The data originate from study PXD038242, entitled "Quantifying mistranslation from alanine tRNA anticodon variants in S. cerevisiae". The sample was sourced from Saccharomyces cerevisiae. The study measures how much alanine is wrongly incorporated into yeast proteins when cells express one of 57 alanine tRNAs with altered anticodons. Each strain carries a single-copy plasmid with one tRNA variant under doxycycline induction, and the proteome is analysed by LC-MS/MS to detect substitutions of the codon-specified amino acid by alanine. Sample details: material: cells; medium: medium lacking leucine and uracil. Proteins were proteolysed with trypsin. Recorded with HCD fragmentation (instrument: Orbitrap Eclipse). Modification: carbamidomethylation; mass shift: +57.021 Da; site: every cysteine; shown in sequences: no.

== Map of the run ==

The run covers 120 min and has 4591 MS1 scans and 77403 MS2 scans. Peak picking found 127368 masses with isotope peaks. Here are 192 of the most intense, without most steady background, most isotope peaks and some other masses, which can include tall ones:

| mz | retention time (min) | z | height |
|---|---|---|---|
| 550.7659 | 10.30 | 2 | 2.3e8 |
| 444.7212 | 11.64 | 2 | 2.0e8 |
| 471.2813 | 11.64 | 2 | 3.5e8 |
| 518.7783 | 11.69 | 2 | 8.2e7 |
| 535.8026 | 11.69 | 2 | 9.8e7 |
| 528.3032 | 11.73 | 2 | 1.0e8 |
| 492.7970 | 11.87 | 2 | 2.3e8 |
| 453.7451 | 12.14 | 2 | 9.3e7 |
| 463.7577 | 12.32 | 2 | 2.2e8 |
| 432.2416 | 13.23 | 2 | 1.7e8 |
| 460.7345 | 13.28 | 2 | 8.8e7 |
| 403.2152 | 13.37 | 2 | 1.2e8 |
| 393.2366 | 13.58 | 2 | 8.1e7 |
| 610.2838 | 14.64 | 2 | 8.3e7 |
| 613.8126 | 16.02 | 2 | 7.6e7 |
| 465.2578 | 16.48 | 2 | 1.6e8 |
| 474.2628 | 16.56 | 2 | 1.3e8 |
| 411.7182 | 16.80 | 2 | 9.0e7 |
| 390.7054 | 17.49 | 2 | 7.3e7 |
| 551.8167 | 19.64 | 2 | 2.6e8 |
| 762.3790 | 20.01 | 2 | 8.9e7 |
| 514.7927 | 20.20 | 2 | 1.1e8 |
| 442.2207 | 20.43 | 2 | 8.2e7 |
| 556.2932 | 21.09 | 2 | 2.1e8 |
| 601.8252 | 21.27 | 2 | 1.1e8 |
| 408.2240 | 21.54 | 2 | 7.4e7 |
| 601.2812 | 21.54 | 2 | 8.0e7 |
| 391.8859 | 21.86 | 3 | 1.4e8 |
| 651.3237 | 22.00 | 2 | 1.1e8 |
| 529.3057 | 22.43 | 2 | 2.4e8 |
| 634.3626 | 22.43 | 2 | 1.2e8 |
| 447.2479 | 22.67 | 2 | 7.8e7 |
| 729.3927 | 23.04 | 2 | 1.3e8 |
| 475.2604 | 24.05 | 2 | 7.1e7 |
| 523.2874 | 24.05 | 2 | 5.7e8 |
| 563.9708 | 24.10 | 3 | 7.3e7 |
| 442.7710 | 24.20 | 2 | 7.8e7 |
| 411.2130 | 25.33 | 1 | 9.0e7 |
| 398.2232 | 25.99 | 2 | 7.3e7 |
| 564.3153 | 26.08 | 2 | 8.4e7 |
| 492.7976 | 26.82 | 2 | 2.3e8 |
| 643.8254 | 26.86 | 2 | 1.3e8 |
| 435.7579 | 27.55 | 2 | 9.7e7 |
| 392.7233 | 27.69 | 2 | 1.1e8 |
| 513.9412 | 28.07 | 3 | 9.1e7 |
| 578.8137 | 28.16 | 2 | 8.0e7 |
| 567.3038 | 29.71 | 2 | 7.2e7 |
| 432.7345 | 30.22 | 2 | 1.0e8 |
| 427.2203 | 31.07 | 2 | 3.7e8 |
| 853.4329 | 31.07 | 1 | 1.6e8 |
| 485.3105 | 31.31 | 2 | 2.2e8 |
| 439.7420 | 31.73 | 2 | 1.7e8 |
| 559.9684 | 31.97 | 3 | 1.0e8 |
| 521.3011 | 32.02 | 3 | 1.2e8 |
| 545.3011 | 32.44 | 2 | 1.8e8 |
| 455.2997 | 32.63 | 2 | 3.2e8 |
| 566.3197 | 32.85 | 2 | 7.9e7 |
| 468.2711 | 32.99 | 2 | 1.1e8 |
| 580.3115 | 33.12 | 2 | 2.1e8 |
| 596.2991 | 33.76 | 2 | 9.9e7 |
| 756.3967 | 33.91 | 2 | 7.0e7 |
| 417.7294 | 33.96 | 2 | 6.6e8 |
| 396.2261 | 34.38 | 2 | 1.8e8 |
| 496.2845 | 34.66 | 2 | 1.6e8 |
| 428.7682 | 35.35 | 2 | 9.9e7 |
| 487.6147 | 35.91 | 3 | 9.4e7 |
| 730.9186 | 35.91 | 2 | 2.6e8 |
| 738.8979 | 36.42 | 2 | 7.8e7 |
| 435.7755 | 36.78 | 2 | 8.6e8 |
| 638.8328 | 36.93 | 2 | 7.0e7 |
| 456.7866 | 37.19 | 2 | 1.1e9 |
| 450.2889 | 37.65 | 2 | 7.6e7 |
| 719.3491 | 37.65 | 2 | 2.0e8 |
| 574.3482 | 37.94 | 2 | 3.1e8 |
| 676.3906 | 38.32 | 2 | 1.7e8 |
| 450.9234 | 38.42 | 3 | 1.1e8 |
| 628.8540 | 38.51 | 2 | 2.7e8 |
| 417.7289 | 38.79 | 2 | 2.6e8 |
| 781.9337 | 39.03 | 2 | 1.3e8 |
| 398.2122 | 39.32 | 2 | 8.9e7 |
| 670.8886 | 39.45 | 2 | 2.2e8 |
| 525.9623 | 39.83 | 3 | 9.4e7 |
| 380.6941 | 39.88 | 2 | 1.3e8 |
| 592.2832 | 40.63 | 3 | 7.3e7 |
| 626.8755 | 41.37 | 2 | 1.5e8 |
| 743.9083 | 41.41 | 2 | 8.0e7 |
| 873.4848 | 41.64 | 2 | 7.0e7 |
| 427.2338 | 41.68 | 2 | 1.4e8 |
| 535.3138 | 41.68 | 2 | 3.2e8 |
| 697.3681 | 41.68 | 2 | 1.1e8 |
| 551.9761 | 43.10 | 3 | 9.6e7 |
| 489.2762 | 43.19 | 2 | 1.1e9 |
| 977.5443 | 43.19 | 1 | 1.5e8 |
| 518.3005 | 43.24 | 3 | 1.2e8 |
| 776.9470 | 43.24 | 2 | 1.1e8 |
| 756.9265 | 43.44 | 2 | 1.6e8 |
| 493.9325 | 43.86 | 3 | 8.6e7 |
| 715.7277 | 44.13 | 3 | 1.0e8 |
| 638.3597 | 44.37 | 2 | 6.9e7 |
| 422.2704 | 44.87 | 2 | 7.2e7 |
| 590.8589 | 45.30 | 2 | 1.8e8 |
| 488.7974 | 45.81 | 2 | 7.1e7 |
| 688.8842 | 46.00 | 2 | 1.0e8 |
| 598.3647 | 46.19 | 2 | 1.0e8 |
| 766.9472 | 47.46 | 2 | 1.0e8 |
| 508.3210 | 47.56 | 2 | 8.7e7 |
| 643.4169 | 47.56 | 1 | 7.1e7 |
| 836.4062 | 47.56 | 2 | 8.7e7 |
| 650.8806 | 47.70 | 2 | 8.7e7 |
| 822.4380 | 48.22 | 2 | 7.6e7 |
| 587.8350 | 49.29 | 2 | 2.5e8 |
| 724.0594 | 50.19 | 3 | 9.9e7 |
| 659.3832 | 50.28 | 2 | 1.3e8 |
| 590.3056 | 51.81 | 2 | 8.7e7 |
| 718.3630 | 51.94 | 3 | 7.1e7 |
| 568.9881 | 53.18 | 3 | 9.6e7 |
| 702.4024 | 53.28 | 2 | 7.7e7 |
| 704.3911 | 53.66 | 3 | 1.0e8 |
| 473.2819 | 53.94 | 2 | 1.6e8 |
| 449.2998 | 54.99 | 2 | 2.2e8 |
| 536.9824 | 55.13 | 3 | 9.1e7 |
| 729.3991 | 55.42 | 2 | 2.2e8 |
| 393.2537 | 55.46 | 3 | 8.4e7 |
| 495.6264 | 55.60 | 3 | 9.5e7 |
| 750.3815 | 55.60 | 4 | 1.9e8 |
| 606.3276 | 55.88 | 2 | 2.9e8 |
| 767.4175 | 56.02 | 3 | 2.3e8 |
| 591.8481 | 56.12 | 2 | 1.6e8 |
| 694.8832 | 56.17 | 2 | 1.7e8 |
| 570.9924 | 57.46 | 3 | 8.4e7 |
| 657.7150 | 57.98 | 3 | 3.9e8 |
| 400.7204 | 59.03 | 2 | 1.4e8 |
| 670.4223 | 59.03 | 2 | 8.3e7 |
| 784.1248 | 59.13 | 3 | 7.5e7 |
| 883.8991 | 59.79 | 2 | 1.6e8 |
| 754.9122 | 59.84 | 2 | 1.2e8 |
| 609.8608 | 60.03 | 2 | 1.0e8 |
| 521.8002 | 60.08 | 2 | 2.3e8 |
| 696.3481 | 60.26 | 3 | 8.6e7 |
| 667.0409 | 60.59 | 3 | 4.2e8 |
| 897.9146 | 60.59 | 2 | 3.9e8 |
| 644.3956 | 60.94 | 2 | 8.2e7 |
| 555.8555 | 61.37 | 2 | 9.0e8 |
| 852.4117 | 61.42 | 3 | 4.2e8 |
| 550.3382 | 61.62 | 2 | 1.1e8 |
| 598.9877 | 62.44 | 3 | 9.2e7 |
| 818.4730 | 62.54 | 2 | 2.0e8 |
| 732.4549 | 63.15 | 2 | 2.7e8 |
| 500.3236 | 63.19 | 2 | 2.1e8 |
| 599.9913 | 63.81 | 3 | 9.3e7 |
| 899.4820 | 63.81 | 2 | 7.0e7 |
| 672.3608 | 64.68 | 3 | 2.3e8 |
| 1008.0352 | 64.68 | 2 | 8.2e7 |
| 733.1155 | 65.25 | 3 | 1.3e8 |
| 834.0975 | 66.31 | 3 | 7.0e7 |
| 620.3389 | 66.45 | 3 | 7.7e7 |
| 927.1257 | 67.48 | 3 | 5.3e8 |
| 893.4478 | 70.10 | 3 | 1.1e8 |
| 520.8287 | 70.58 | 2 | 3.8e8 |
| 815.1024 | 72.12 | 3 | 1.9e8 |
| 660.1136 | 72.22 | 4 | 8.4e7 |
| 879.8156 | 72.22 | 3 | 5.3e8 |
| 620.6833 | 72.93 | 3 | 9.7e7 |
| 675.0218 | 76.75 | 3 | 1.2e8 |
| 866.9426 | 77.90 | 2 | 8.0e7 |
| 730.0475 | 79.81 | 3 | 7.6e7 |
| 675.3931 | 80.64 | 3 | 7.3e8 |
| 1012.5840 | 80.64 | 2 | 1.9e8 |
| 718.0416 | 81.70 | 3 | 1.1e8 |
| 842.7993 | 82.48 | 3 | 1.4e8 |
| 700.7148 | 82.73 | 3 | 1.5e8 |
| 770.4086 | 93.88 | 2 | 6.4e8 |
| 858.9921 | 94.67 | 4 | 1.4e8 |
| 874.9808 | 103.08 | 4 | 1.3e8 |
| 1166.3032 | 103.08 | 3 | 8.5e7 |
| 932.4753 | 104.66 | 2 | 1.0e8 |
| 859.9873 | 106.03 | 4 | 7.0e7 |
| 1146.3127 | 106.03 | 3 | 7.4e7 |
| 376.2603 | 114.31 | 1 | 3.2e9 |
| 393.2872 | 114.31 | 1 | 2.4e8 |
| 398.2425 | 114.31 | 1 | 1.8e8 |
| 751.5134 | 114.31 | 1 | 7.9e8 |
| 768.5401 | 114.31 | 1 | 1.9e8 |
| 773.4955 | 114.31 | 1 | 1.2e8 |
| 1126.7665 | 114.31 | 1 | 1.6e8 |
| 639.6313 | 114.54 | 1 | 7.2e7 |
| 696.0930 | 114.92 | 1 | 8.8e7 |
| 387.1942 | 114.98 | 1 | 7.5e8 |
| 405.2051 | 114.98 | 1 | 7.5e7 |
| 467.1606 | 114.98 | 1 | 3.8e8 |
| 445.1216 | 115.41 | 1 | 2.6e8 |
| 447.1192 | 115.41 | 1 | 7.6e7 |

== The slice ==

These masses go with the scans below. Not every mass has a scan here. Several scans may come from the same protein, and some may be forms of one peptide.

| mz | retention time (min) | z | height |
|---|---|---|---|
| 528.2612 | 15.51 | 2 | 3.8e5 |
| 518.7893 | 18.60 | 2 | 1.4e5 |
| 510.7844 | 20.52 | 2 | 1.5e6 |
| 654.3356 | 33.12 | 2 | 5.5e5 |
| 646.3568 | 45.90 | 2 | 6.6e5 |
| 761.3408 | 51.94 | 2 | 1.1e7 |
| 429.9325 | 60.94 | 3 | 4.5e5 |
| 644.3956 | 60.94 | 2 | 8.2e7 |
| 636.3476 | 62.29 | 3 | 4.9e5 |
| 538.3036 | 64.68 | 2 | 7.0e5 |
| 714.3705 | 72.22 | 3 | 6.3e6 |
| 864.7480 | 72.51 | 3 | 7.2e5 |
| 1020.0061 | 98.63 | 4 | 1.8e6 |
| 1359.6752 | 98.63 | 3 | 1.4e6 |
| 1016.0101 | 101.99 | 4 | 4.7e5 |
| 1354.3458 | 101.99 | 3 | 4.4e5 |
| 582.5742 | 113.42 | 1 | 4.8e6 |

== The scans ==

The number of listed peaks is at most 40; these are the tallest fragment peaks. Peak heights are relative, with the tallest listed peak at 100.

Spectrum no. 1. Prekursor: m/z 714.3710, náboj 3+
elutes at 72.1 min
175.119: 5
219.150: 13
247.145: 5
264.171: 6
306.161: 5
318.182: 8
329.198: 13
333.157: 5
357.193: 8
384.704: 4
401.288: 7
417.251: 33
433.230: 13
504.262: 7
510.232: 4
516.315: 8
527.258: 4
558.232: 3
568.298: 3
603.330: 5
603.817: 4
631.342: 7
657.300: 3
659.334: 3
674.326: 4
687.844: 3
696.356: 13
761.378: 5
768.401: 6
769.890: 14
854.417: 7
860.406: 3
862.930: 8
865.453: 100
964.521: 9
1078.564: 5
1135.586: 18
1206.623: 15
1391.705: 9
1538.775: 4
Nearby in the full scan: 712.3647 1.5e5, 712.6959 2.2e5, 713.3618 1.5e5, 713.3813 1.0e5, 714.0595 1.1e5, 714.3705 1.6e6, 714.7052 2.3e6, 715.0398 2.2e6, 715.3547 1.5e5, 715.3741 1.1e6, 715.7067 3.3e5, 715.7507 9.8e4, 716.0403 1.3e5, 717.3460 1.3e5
Proposed sequence: VFK(+42.01)WFGQAGNVPHDDILR [high, 99%]
Protein: Bifunctional purine biosynthetic protein ADE5,7 (ADE57, P07244)
Explained peaks: 175.119 y1; 219.150 a2; 247.145 b2; 318.182 internal FK(+42.01); 329.198 internal K(+42.01)W-28; 333.157 internal FGQ; 357.193 internal K(+42.01)W; 384.704 y6^2; 401.288 y3; 417.251 b3; 433.230 y7^2; 504.262 internal FK(+42.01)W; 516.315 y4; 568.298 y10^2; 603.330 b4; 603.817 y11^2; 631.342 y5; 659.334 y12-17^2; 687.844 y13-17^2; 696.356 y13^2; 761.378 y14-17^2; 768.401 y6; 769.890 y14^2; 854.417 y15-17^2; 862.930 y15^2; 865.453 y7; 964.521 y8; 1078.564 y9; 1135.586 y10; 1206.623 y11; 1391.705 y13; 1538.775 y14

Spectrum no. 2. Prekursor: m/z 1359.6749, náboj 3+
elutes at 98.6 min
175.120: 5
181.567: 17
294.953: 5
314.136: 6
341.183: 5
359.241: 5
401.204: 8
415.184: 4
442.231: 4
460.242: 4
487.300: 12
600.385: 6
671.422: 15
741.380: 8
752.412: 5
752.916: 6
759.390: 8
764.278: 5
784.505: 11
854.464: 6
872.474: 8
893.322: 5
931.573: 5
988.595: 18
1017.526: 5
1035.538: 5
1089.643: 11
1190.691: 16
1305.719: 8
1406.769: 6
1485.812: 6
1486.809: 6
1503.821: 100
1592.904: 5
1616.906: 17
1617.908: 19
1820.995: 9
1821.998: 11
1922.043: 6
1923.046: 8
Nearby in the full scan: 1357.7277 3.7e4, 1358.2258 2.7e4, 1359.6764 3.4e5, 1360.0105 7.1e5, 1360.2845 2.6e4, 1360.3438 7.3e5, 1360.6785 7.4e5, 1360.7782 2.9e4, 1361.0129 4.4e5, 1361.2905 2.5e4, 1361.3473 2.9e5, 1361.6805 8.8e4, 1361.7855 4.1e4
Proposed sequence: STK(+42.01)TEK(+42.01)LYDPTESSM(+15.99)DELTGFLPTDTTGFIAIQAIR [fairly high, 90%]
Protein: Argininosuccinate synthase (ARG1, P22768)
Explained peaks: 175.120 y1; 314.136 internal DPT; 341.183 b3-18; 359.241 y3; 401.204 internal K(+42.01)TE; 415.184 internal PTES; 442.231 b4-18; 460.242 b4; 487.300 y4; 600.385 y5; 671.422 y6; 741.380 b6-18; 752.412 y14^2; 752.916 y14^2 iso1; 759.390 b6; 784.505 y7; 854.464 b7-18; 872.474 b7; 931.573 y8; 988.595 y9; 1017.526 b8-18; 1035.538 b8; 1089.643 y10; 1190.691 y11; 1305.719 y12; 1406.769 y13; 1485.812 y14-18; 1486.809 y14-18 iso1; 1503.821 y14; 1616.906 y15; 1617.908 y15 iso1; 1820.995 y17; 1821.998 y17 iso1; 1922.043 y18; 1923.046 y18 iso1

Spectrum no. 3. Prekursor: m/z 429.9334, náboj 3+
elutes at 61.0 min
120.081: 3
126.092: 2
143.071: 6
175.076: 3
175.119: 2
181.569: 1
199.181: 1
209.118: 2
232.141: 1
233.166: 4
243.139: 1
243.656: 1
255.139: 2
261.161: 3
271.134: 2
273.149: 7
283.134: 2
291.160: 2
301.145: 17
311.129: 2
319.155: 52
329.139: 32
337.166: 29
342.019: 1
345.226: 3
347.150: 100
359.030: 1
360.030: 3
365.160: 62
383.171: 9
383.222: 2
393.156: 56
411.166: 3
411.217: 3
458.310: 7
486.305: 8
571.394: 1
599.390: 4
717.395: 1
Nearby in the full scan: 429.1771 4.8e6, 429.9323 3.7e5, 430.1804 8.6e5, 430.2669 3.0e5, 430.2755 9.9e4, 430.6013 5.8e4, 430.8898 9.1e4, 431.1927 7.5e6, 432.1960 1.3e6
Proposed sequence: (+42.01)-LYKGNVIILGR [low, 50%] or LYK(+42.01)GNVIILGR [low, 40%]
Same sequence; the site is what is uncertain.
Protein: Argininosuccinate synthase (ARG1, P22768)
Explained peaks, taking the likeliest candidate: 175.119 y1; 232.141 y2; 345.226 y3; 458.310 y4; 571.394 y5; 717.395 b6

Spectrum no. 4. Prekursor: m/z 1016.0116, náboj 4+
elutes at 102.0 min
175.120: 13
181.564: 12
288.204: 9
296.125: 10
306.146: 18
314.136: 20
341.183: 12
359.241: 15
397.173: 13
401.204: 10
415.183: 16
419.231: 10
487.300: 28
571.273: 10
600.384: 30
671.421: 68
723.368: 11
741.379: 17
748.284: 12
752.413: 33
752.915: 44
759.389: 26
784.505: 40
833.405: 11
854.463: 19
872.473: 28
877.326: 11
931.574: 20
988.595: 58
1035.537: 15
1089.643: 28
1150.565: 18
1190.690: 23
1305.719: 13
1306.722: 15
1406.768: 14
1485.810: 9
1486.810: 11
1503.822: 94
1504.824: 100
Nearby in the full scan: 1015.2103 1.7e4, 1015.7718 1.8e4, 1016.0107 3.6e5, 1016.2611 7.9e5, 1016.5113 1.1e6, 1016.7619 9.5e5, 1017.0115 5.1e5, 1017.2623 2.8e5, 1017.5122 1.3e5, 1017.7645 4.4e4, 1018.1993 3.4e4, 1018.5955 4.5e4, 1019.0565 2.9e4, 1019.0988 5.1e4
Relative to scan 2, this peptide measures about 15.99 Da lighter. The peaks in common include that scan's y8, y9, y10, y11, y12, y13, y14 and y14^2.
Proposed sequence: STK(+42.01)TEK(+42.01)LYDPTESSMDELTGFLPTDTTGFIAIQAIR [fairly high, 90%]
Protein: Argininosuccinate synthase (ARG1, P22768)
Explained peaks: 175.120 y1; 288.204 y2; 296.125 internal DPT-18; 306.146 internal TGF; 314.136 internal DPT; 341.183 b3-18; 359.241 y3; 401.204 internal K(+42.01)TE; 415.183 internal PTES; 419.231 internal LTGF; 487.300 y4; 571.273 b5-18; 600.384 y5; 671.421 y6; 741.379 b6-18; 752.413 y14^2; 752.915 y14^2 iso1; 759.389 b6; 784.505 y7; 854.463 b7-18; 872.473 b7; 931.574 y8; 988.595 y9; 1035.537 b8; 1089.643 y10; 1150.565 b9; 1190.690 y11; 1305.719 y12; 1306.722 y12 iso1; 1406.768 y13; 1485.810 y14-18; 1486.810 y14-18 iso1; 1503.822 y14; 1504.824 y14 iso1

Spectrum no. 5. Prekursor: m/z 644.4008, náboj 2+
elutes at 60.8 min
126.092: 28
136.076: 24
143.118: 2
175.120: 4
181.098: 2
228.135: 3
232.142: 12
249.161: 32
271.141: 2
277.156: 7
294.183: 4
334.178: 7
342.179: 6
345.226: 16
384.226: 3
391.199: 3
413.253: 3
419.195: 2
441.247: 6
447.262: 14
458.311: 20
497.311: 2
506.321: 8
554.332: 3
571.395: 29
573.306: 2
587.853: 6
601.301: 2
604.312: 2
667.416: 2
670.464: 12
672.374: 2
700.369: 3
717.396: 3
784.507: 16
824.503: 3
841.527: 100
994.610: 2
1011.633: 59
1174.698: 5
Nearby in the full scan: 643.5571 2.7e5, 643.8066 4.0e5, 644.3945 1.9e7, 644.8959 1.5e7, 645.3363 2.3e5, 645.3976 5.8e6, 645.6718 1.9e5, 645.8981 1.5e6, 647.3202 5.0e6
Proposed sequence: LYK(+42.01)GNVIILGR [fairly high, 90%]
Protein: Argininosuccinate synthase (ARG1, P22768)
Explained peaks: 126.092 Imm-K(ac)-17; 136.076 Imm-Y; 143.118 Imm-K(ac); 175.120 y1; 228.135 internal K(+42.01)G; 232.142 y2; 249.161 a2; 271.141 internal GNV; 277.156 b2; 334.178 internal YK(+42.01); 342.179 internal K(+42.01)GN; 345.226 y3; 384.226 internal GNVI; 391.199 internal YK(+42.01)G; 441.247 internal K(+42.01)GNV; 447.262 b3; 458.311 y4; 506.321 y9^2; 571.395 y5; 587.853 y10^2; 601.301 b5-17; 670.464 y6; 700.369 b6-17; 717.396 b6; 784.507 y7; 824.503 y8-17; 841.527 y8; 994.610 y9-17; 1011.633 y9; 1174.698 y10

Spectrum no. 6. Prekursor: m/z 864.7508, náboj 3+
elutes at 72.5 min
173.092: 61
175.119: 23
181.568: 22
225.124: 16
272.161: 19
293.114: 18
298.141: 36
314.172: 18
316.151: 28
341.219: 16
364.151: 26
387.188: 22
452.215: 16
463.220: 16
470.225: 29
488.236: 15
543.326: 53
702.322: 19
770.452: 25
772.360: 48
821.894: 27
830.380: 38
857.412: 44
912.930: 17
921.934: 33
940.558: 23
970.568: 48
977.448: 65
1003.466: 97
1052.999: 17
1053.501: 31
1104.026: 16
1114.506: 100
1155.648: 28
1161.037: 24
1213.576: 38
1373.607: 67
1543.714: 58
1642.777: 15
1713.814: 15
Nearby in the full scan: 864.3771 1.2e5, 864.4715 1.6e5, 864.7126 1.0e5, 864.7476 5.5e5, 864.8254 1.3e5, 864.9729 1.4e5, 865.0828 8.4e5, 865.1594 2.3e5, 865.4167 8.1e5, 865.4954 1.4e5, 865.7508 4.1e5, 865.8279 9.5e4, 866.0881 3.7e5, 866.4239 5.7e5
Proposed sequence: TAVDTVYEAVK(+42.01)CVHFQNSYYR [high, 99%]
Protein: Bifunctional purine biosynthetic protein ADE5,7 (ADE57, P07244)
Explained peaks: 173.092 b2; 175.119 y1; 272.161 b3; 293.114 internal YE; 298.141 internal VDT-18; 316.151 internal VDT; 341.219 internal AVK(+42.01); 364.151 internal YEA; 387.188 b4; 463.220 internal VYEA; 470.225 b5-18; 488.236 b5; 702.322 y5; 772.360 y11^2; 821.894 y12^2; 830.380 y6; 857.412 y13^2; 912.930 y14-18^2; 921.934 y14^2; 977.448 y7; 1003.466 y15^2; 1052.999 y16^2; 1053.501 y16^2 iso1; 1114.506 y8; 1161.037 y18^2; 1213.576 y9; 1373.607 y10; 1543.714 y11; 1642.777 y12; 1713.814 y13

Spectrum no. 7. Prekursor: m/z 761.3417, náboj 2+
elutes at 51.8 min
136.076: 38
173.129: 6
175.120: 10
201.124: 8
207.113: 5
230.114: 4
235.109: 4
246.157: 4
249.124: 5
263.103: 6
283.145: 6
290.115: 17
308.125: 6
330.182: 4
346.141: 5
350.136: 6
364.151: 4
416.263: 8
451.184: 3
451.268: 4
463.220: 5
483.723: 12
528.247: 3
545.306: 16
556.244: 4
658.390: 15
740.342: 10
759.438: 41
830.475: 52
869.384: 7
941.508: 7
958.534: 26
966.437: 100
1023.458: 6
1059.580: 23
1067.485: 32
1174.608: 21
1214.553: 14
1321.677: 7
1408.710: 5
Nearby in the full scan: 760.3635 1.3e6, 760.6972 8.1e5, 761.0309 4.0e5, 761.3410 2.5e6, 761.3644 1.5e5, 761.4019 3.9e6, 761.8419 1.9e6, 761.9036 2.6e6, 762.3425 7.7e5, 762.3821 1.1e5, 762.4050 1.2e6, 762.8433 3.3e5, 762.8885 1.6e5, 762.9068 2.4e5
Proposed sequence: GSYFTPECEYIR [high, 99%]
Protein: Argininosuccinate synthase (ARG1, P22768)
Explained peaks: 136.076 Imm-Y; 175.120 y1; 249.124 internal FT; 290.115 b3-18; 308.125 b3; 451.268 y3; 483.723 y7^2; 528.247 a5; 556.244 b5; 740.342 y5; 869.384 y6; 966.437 y7; 1067.485 y8; 1214.553 y9

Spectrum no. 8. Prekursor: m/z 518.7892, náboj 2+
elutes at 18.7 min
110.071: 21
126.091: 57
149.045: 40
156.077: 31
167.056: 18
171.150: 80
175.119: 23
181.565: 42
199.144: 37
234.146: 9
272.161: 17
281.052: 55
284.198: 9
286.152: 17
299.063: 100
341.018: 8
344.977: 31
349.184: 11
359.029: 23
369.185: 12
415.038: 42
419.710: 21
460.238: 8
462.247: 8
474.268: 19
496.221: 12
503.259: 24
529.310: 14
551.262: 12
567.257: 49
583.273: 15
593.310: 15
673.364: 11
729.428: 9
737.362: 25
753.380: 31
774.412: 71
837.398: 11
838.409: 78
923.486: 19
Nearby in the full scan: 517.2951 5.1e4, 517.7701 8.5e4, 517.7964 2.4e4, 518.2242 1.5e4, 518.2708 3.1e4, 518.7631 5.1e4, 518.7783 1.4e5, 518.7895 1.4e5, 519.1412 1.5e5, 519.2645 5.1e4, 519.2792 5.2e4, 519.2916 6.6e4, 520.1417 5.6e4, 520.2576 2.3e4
Proposed sequence: IK(+42.01)K(+42.01)YGESK [low, 40%]
Protein: Argininosuccinate synthase (ARG1, P22768), if the peptide is right
Explained peaks: 126.091 Imm-K(ac)-17; 234.146 y2; 284.198 b2; 462.247 y7^2; 583.273 y5; 753.380 y6; 923.486 y7

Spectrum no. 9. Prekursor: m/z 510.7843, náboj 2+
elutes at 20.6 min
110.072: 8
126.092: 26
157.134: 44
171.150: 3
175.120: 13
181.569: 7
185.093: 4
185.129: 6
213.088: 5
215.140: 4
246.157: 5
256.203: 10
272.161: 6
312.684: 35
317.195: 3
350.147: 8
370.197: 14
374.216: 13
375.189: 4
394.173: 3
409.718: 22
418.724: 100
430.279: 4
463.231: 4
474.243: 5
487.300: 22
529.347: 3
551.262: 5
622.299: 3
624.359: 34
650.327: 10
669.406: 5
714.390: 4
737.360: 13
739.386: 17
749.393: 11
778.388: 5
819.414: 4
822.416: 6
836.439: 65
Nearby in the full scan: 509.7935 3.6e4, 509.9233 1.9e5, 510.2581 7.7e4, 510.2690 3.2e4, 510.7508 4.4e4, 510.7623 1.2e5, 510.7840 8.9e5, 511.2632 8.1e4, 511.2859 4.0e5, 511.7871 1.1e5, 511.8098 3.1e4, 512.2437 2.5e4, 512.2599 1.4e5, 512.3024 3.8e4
Proposed sequence: AIPDHLQAR [high, 98%]
Protein: Bifunctional purine biosynthetic protein ADE5,7 (ADE57, P07244)
Explained peaks: 110.072 Imm-H; 157.134 a2; 175.120 y1; 185.093 internal PD-28; 185.129 b2; 213.088 internal PD; 246.157 y2; 312.684 y5^2; 350.147 internal PDH; 370.197 y6^2; 374.216 y3; 409.718 y7-18^2; 418.724 y7^2; 463.231 internal IPDH; 487.300 y4; 624.359 y5; 739.386 y6; 819.414 y7-17; 836.439 y7

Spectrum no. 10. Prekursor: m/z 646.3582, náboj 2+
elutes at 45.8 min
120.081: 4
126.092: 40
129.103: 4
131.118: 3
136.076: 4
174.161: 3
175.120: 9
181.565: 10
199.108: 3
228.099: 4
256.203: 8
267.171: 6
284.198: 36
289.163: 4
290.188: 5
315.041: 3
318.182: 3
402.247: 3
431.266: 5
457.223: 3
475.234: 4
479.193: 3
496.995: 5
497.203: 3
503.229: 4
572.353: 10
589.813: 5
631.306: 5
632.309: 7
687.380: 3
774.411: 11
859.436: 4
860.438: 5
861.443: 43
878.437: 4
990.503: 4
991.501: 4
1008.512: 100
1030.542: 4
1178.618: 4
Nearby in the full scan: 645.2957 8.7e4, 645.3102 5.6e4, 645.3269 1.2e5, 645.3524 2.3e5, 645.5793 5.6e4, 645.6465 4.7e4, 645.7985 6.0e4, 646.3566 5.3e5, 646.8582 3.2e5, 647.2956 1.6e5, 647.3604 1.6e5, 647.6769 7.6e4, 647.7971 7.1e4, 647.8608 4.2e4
Proposed sequence: LK(+42.01)FSSDK(+42.01)LNR [fairly high, 90%]
Protein: Putative ATP-dependent RNA helicase ECM32 (ECM32, P32644)
Explained peaks: 120.081 Imm-F; 126.092 Imm-K(ac)-17; 175.120 y1; 256.203 a2; 267.171 b2-17; 284.198 b2; 289.163 y2; 290.188 internal K(+42.01)F-28; 318.182 internal K(+42.01)F; 402.247 y3; 431.266 b3; 572.353 y4; 589.813 y9^2; 687.380 y5; 774.411 y6; 861.443 y7; 990.503 y8-18; 991.501 y8-18 iso1; 1008.512 y8; 1178.618 y9

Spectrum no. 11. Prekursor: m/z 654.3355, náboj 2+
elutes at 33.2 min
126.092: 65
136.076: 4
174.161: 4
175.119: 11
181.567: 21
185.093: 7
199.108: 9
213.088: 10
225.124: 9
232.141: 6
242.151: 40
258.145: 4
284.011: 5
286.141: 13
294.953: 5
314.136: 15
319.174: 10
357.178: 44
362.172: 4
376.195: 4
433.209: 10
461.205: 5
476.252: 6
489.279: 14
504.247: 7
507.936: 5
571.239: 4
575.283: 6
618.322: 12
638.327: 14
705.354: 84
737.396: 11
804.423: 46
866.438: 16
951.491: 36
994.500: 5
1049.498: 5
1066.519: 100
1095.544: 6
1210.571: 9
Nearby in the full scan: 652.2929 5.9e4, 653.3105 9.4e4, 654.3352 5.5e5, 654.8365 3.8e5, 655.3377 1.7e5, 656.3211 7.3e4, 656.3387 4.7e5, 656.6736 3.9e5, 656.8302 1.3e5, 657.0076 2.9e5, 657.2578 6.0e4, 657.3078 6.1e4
Proposed sequence: AK(+42.01)DFVSEK(+42.01)SGR [fairly high, 90%]
Protein: Putative ATP-dependent RNA helicase ECM32 (ECM32, P32644)
Explained peaks: 126.092 Imm-K(ac)-17; 175.119 y1; 225.124 b2-17; 232.141 y2; 242.151 b2; 258.145 internal K(+42.01)S; 286.141 internal K(+42.01)D; 319.174 y3; 357.178 b3; 362.172 internal DFV; 433.209 internal K(+42.01)DF; 476.252 y8^2; 489.279 y4; 504.247 b4; 618.322 y5; 705.354 y6; 804.423 y7; 951.491 y8; 1049.498 y9-17; 1066.519 y9

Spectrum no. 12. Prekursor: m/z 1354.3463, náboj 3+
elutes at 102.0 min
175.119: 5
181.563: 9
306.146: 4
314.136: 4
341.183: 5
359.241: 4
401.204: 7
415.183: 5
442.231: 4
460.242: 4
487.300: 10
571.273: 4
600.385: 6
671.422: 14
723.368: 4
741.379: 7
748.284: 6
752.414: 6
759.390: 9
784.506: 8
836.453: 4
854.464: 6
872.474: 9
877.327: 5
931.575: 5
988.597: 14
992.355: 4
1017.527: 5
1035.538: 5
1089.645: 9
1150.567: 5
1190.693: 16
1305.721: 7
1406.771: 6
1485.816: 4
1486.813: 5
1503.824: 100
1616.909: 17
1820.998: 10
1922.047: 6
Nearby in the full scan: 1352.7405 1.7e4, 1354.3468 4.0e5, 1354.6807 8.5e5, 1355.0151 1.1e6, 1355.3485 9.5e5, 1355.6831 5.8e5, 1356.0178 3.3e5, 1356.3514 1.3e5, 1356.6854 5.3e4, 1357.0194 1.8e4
The same neutral mass as scan 4, in a different charge state and at about the same time. Shared peaks include scan 4's y8, y9, y10, y11, y12, y13, y14 and y14^2.
Proposed sequence: STK(+42.01)TEK(+42.01)LYDPTESSMDELTGFLPTDTTGFIAIQAIR [fairly high, 90%]
Protein: Argininosuccinate synthase (ARG1, P22768)
Explained peaks: 175.119 y1; 306.146 internal TGF; 314.136 internal DPT; 341.183 b3-18; 359.241 y3; 401.204 internal K(+42.01)TE; 415.183 internal PTES; 442.231 b4-18; 460.242 b4; 487.300 y4; 571.273 b5-18; 600.385 y5; 671.422 y6; 741.379 b6-18; 752.414 y14^2; 759.390 b6; 784.506 y7; 854.464 b7-18; 872.474 b7; 931.575 y8; 988.597 y9; 1017.527 b8-18; 1035.538 b8; 1089.645 y10; 1150.567 b9; 1190.693 y11; 1305.721 y12; 1406.771 y13; 1485.816 y14-18; 1486.813 y14-18 iso1; 1503.824 y14; 1616.909 y15; 1820.998 y17; 1922.047 y18

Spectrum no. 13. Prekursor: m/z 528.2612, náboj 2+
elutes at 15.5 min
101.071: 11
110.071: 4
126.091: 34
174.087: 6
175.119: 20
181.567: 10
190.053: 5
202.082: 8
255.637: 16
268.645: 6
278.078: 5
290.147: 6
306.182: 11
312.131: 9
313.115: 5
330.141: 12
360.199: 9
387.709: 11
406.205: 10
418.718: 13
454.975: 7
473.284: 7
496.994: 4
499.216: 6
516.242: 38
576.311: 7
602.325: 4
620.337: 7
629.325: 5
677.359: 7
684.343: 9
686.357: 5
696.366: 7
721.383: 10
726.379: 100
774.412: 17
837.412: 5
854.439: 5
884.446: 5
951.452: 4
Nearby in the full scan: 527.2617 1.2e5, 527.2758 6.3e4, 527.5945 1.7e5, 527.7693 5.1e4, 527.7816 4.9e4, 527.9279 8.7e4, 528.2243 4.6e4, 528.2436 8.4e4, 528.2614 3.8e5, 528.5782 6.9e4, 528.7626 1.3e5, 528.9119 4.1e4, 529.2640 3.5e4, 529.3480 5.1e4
Proposed sequence: NSQPIPEDR [high, 99%]
Protein: Putative ATP-dependent RNA helicase ECM32 (ECM32, P32644)
Explained peaks: 101.071 Imm-Q; 174.087 a2; 175.119 y1; 202.082 b2; 290.147 y2; 312.131 b3-18; 313.115 b3-17; 330.141 b3; 418.718 y7-18^2; 499.216 y4-17; 516.242 y4; 629.325 y5; 726.379 y6; 837.412 y7-17; 854.439 y7

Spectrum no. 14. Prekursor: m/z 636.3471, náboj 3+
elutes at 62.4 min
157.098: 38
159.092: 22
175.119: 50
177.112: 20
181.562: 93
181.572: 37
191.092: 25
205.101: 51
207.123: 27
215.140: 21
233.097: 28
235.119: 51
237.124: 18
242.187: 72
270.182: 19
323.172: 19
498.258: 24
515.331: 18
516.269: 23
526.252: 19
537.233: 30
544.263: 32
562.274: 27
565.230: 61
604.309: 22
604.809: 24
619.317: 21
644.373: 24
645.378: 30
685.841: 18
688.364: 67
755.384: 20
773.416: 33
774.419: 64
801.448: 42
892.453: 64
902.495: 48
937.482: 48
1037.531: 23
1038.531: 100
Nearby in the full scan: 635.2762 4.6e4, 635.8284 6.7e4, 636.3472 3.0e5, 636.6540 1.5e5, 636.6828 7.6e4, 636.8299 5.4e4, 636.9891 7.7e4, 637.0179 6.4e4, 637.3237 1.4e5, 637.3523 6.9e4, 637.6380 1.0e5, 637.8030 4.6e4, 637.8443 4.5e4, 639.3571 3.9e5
Proposed sequence: K(+42.01)AHVDLEGLTLDK(+42.01)EVR [very low, 35%]
Protein: Argininosuccinate synthase (ARG1, P22768), if the peptide is right
Explained peaks: 175.119 y1; 688.364 y5; 801.448 y6; 892.453 b8; 902.495 y7

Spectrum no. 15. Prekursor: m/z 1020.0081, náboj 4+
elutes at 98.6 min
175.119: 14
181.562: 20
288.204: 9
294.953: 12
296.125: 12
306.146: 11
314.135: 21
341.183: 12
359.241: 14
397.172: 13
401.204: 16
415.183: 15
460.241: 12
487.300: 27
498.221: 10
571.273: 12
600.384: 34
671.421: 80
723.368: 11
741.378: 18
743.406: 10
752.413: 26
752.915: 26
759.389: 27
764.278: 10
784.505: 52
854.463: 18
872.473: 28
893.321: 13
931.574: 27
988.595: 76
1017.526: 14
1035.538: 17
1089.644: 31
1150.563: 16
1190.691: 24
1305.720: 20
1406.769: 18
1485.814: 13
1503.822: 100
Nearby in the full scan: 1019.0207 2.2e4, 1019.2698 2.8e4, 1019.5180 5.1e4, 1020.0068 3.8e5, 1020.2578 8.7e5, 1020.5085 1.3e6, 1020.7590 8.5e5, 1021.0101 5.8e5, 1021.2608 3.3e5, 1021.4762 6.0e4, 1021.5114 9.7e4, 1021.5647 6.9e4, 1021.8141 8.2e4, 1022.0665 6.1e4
The same neutral mass as scan 2, at another charge and at about the same time. Shared peaks include scan 2's y8, y9, y10, y11, y12, y13, y14 and y14^2.
Proposed sequence: STK(+42.01)TEK(+42.01)LYDPTESSM(+15.99)DELTGFLPTDTTGFIAIQAIR [fairly high, 90%]
Protein: Argininosuccinate synthase (ARG1, P22768)
Explained peaks: 175.119 y1; 288.204 y2; 296.125 internal DPT-18; 306.146 internal TGF; 314.135 internal DPT; 341.183 b3-18; 359.241 y3; 401.204 internal K(+42.01)TE; 415.183 internal PTES; 460.241 b4; 487.300 y4; 571.273 b5-18; 600.384 y5; 671.421 y6; 741.378 b6-18; 743.406 y14-18^2; 752.413 y14^2; 752.915 y14^2 iso1; 759.389 b6; 784.505 y7; 854.463 b7-18; 872.473 b7; 931.574 y8; 988.595 y9; 1017.526 b8-18; 1035.538 b8; 1089.644 y10; 1150.563 b9; 1190.691 y11; 1305.720 y12; 1406.769 y13; 1485.814 y14-18; 1503.822 y14

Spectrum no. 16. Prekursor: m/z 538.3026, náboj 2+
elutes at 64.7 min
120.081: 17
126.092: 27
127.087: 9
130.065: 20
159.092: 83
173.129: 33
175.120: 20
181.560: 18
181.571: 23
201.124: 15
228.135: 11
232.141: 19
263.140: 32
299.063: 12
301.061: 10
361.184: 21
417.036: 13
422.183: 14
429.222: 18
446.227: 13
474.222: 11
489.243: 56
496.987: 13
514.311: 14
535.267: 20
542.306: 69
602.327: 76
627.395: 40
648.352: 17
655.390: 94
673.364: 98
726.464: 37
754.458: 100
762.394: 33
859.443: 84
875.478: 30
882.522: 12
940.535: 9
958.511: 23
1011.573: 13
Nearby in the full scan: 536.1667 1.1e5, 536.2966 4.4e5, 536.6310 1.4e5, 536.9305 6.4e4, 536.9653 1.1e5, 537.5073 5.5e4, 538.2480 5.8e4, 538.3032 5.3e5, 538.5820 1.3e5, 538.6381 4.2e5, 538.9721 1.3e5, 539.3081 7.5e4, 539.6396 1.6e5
Proposed sequence: SIINLLSCR [fairly high, 90%]
Protein: Protein SOK1 (SOK1, P40317)
Explained peaks: 173.129 a2; 175.120 y1; 201.124 b2; 422.183 y3; 535.267 y4; 648.352 y5; 762.394 y6; 875.478 y7

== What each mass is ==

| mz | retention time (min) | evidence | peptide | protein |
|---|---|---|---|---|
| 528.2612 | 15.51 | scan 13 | NSQPIPEDR | ECM32 |
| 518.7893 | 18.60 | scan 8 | IK(+42.01)K(+42.01)YGESK (only a guess) | ARG1, if the peptide is right |
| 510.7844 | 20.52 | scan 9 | AIPDHLQAR | ADE57 |
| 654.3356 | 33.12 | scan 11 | AK(+42.01)DFVSEK(+42.01)SGR | ECM32 |
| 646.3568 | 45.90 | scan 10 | LK(+42.01)FSSDK(+42.01)LNR | ECM32 |
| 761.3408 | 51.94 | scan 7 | GSYFTPECEYIR | ARG1 |
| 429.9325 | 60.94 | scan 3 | (+42.01)-LYKGNVIILGR (site uncertain) | ARG1 |
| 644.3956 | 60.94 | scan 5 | LYK(+42.01)GNVIILGR | ARG1 |
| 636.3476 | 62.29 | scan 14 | K(+42.01)AHVDLEGLTLDK(+42.01)EVR (only a guess) | ARG1, if the peptide is right |
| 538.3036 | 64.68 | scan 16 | SIINLLSCR | SOK1 |
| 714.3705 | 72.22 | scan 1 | VFK(+42.01)WFGQAGNVPHDDILR | ADE57 |
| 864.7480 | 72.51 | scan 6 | TAVDTVYEAVK(+42.01)CVHFQNSYYR | ADE57 |
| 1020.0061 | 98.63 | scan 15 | STK(+42.01)TEK(+42.01)LYDPTESSM(+15.99)DELTGFLPTDTTGFIAIQAIR | ARG1 |
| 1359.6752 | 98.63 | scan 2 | STK(+42.01)TEK(+42.01)LYDPTESSM(+15.99)DELTGFLPTDTTGFIAIQAIR | ARG1 |
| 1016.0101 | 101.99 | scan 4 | STK(+42.01)TEK(+42.01)LYDPTESSMDELTGFLPTDTTGFIAIQAIR | ARG1 |
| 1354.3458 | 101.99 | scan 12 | STK(+42.01)TEK(+42.01)LYDPTESSMDELTGFLPTDTTGFIAIQAIR | ARG1 |
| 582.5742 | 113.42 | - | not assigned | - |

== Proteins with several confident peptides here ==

- Scans 1, 6 and 9: 3 peptides of Bifunctional purine biosynthetic protein ADE5,7 (ADE57, P07244). These scans cover residues 412-432, 710-718 and 729-746 of its 802 residues.
- Scans 2, 3, 4, 5, 7, 12 and 15: 3 peptides of Argininosuccinate synthase (ARG1, P22768). These scans cover residues 328-339 and 357-403 of its 420 residues. Scans 8 and 14 may belong here too.
- Scans 10, 11 and 13: 3 peptides of Putative ATP-dependent RNA helicase ECM32 (ECM32, P32644). These scans cover residues 134-144, 284-292 and 642-651 of its 1121 residues.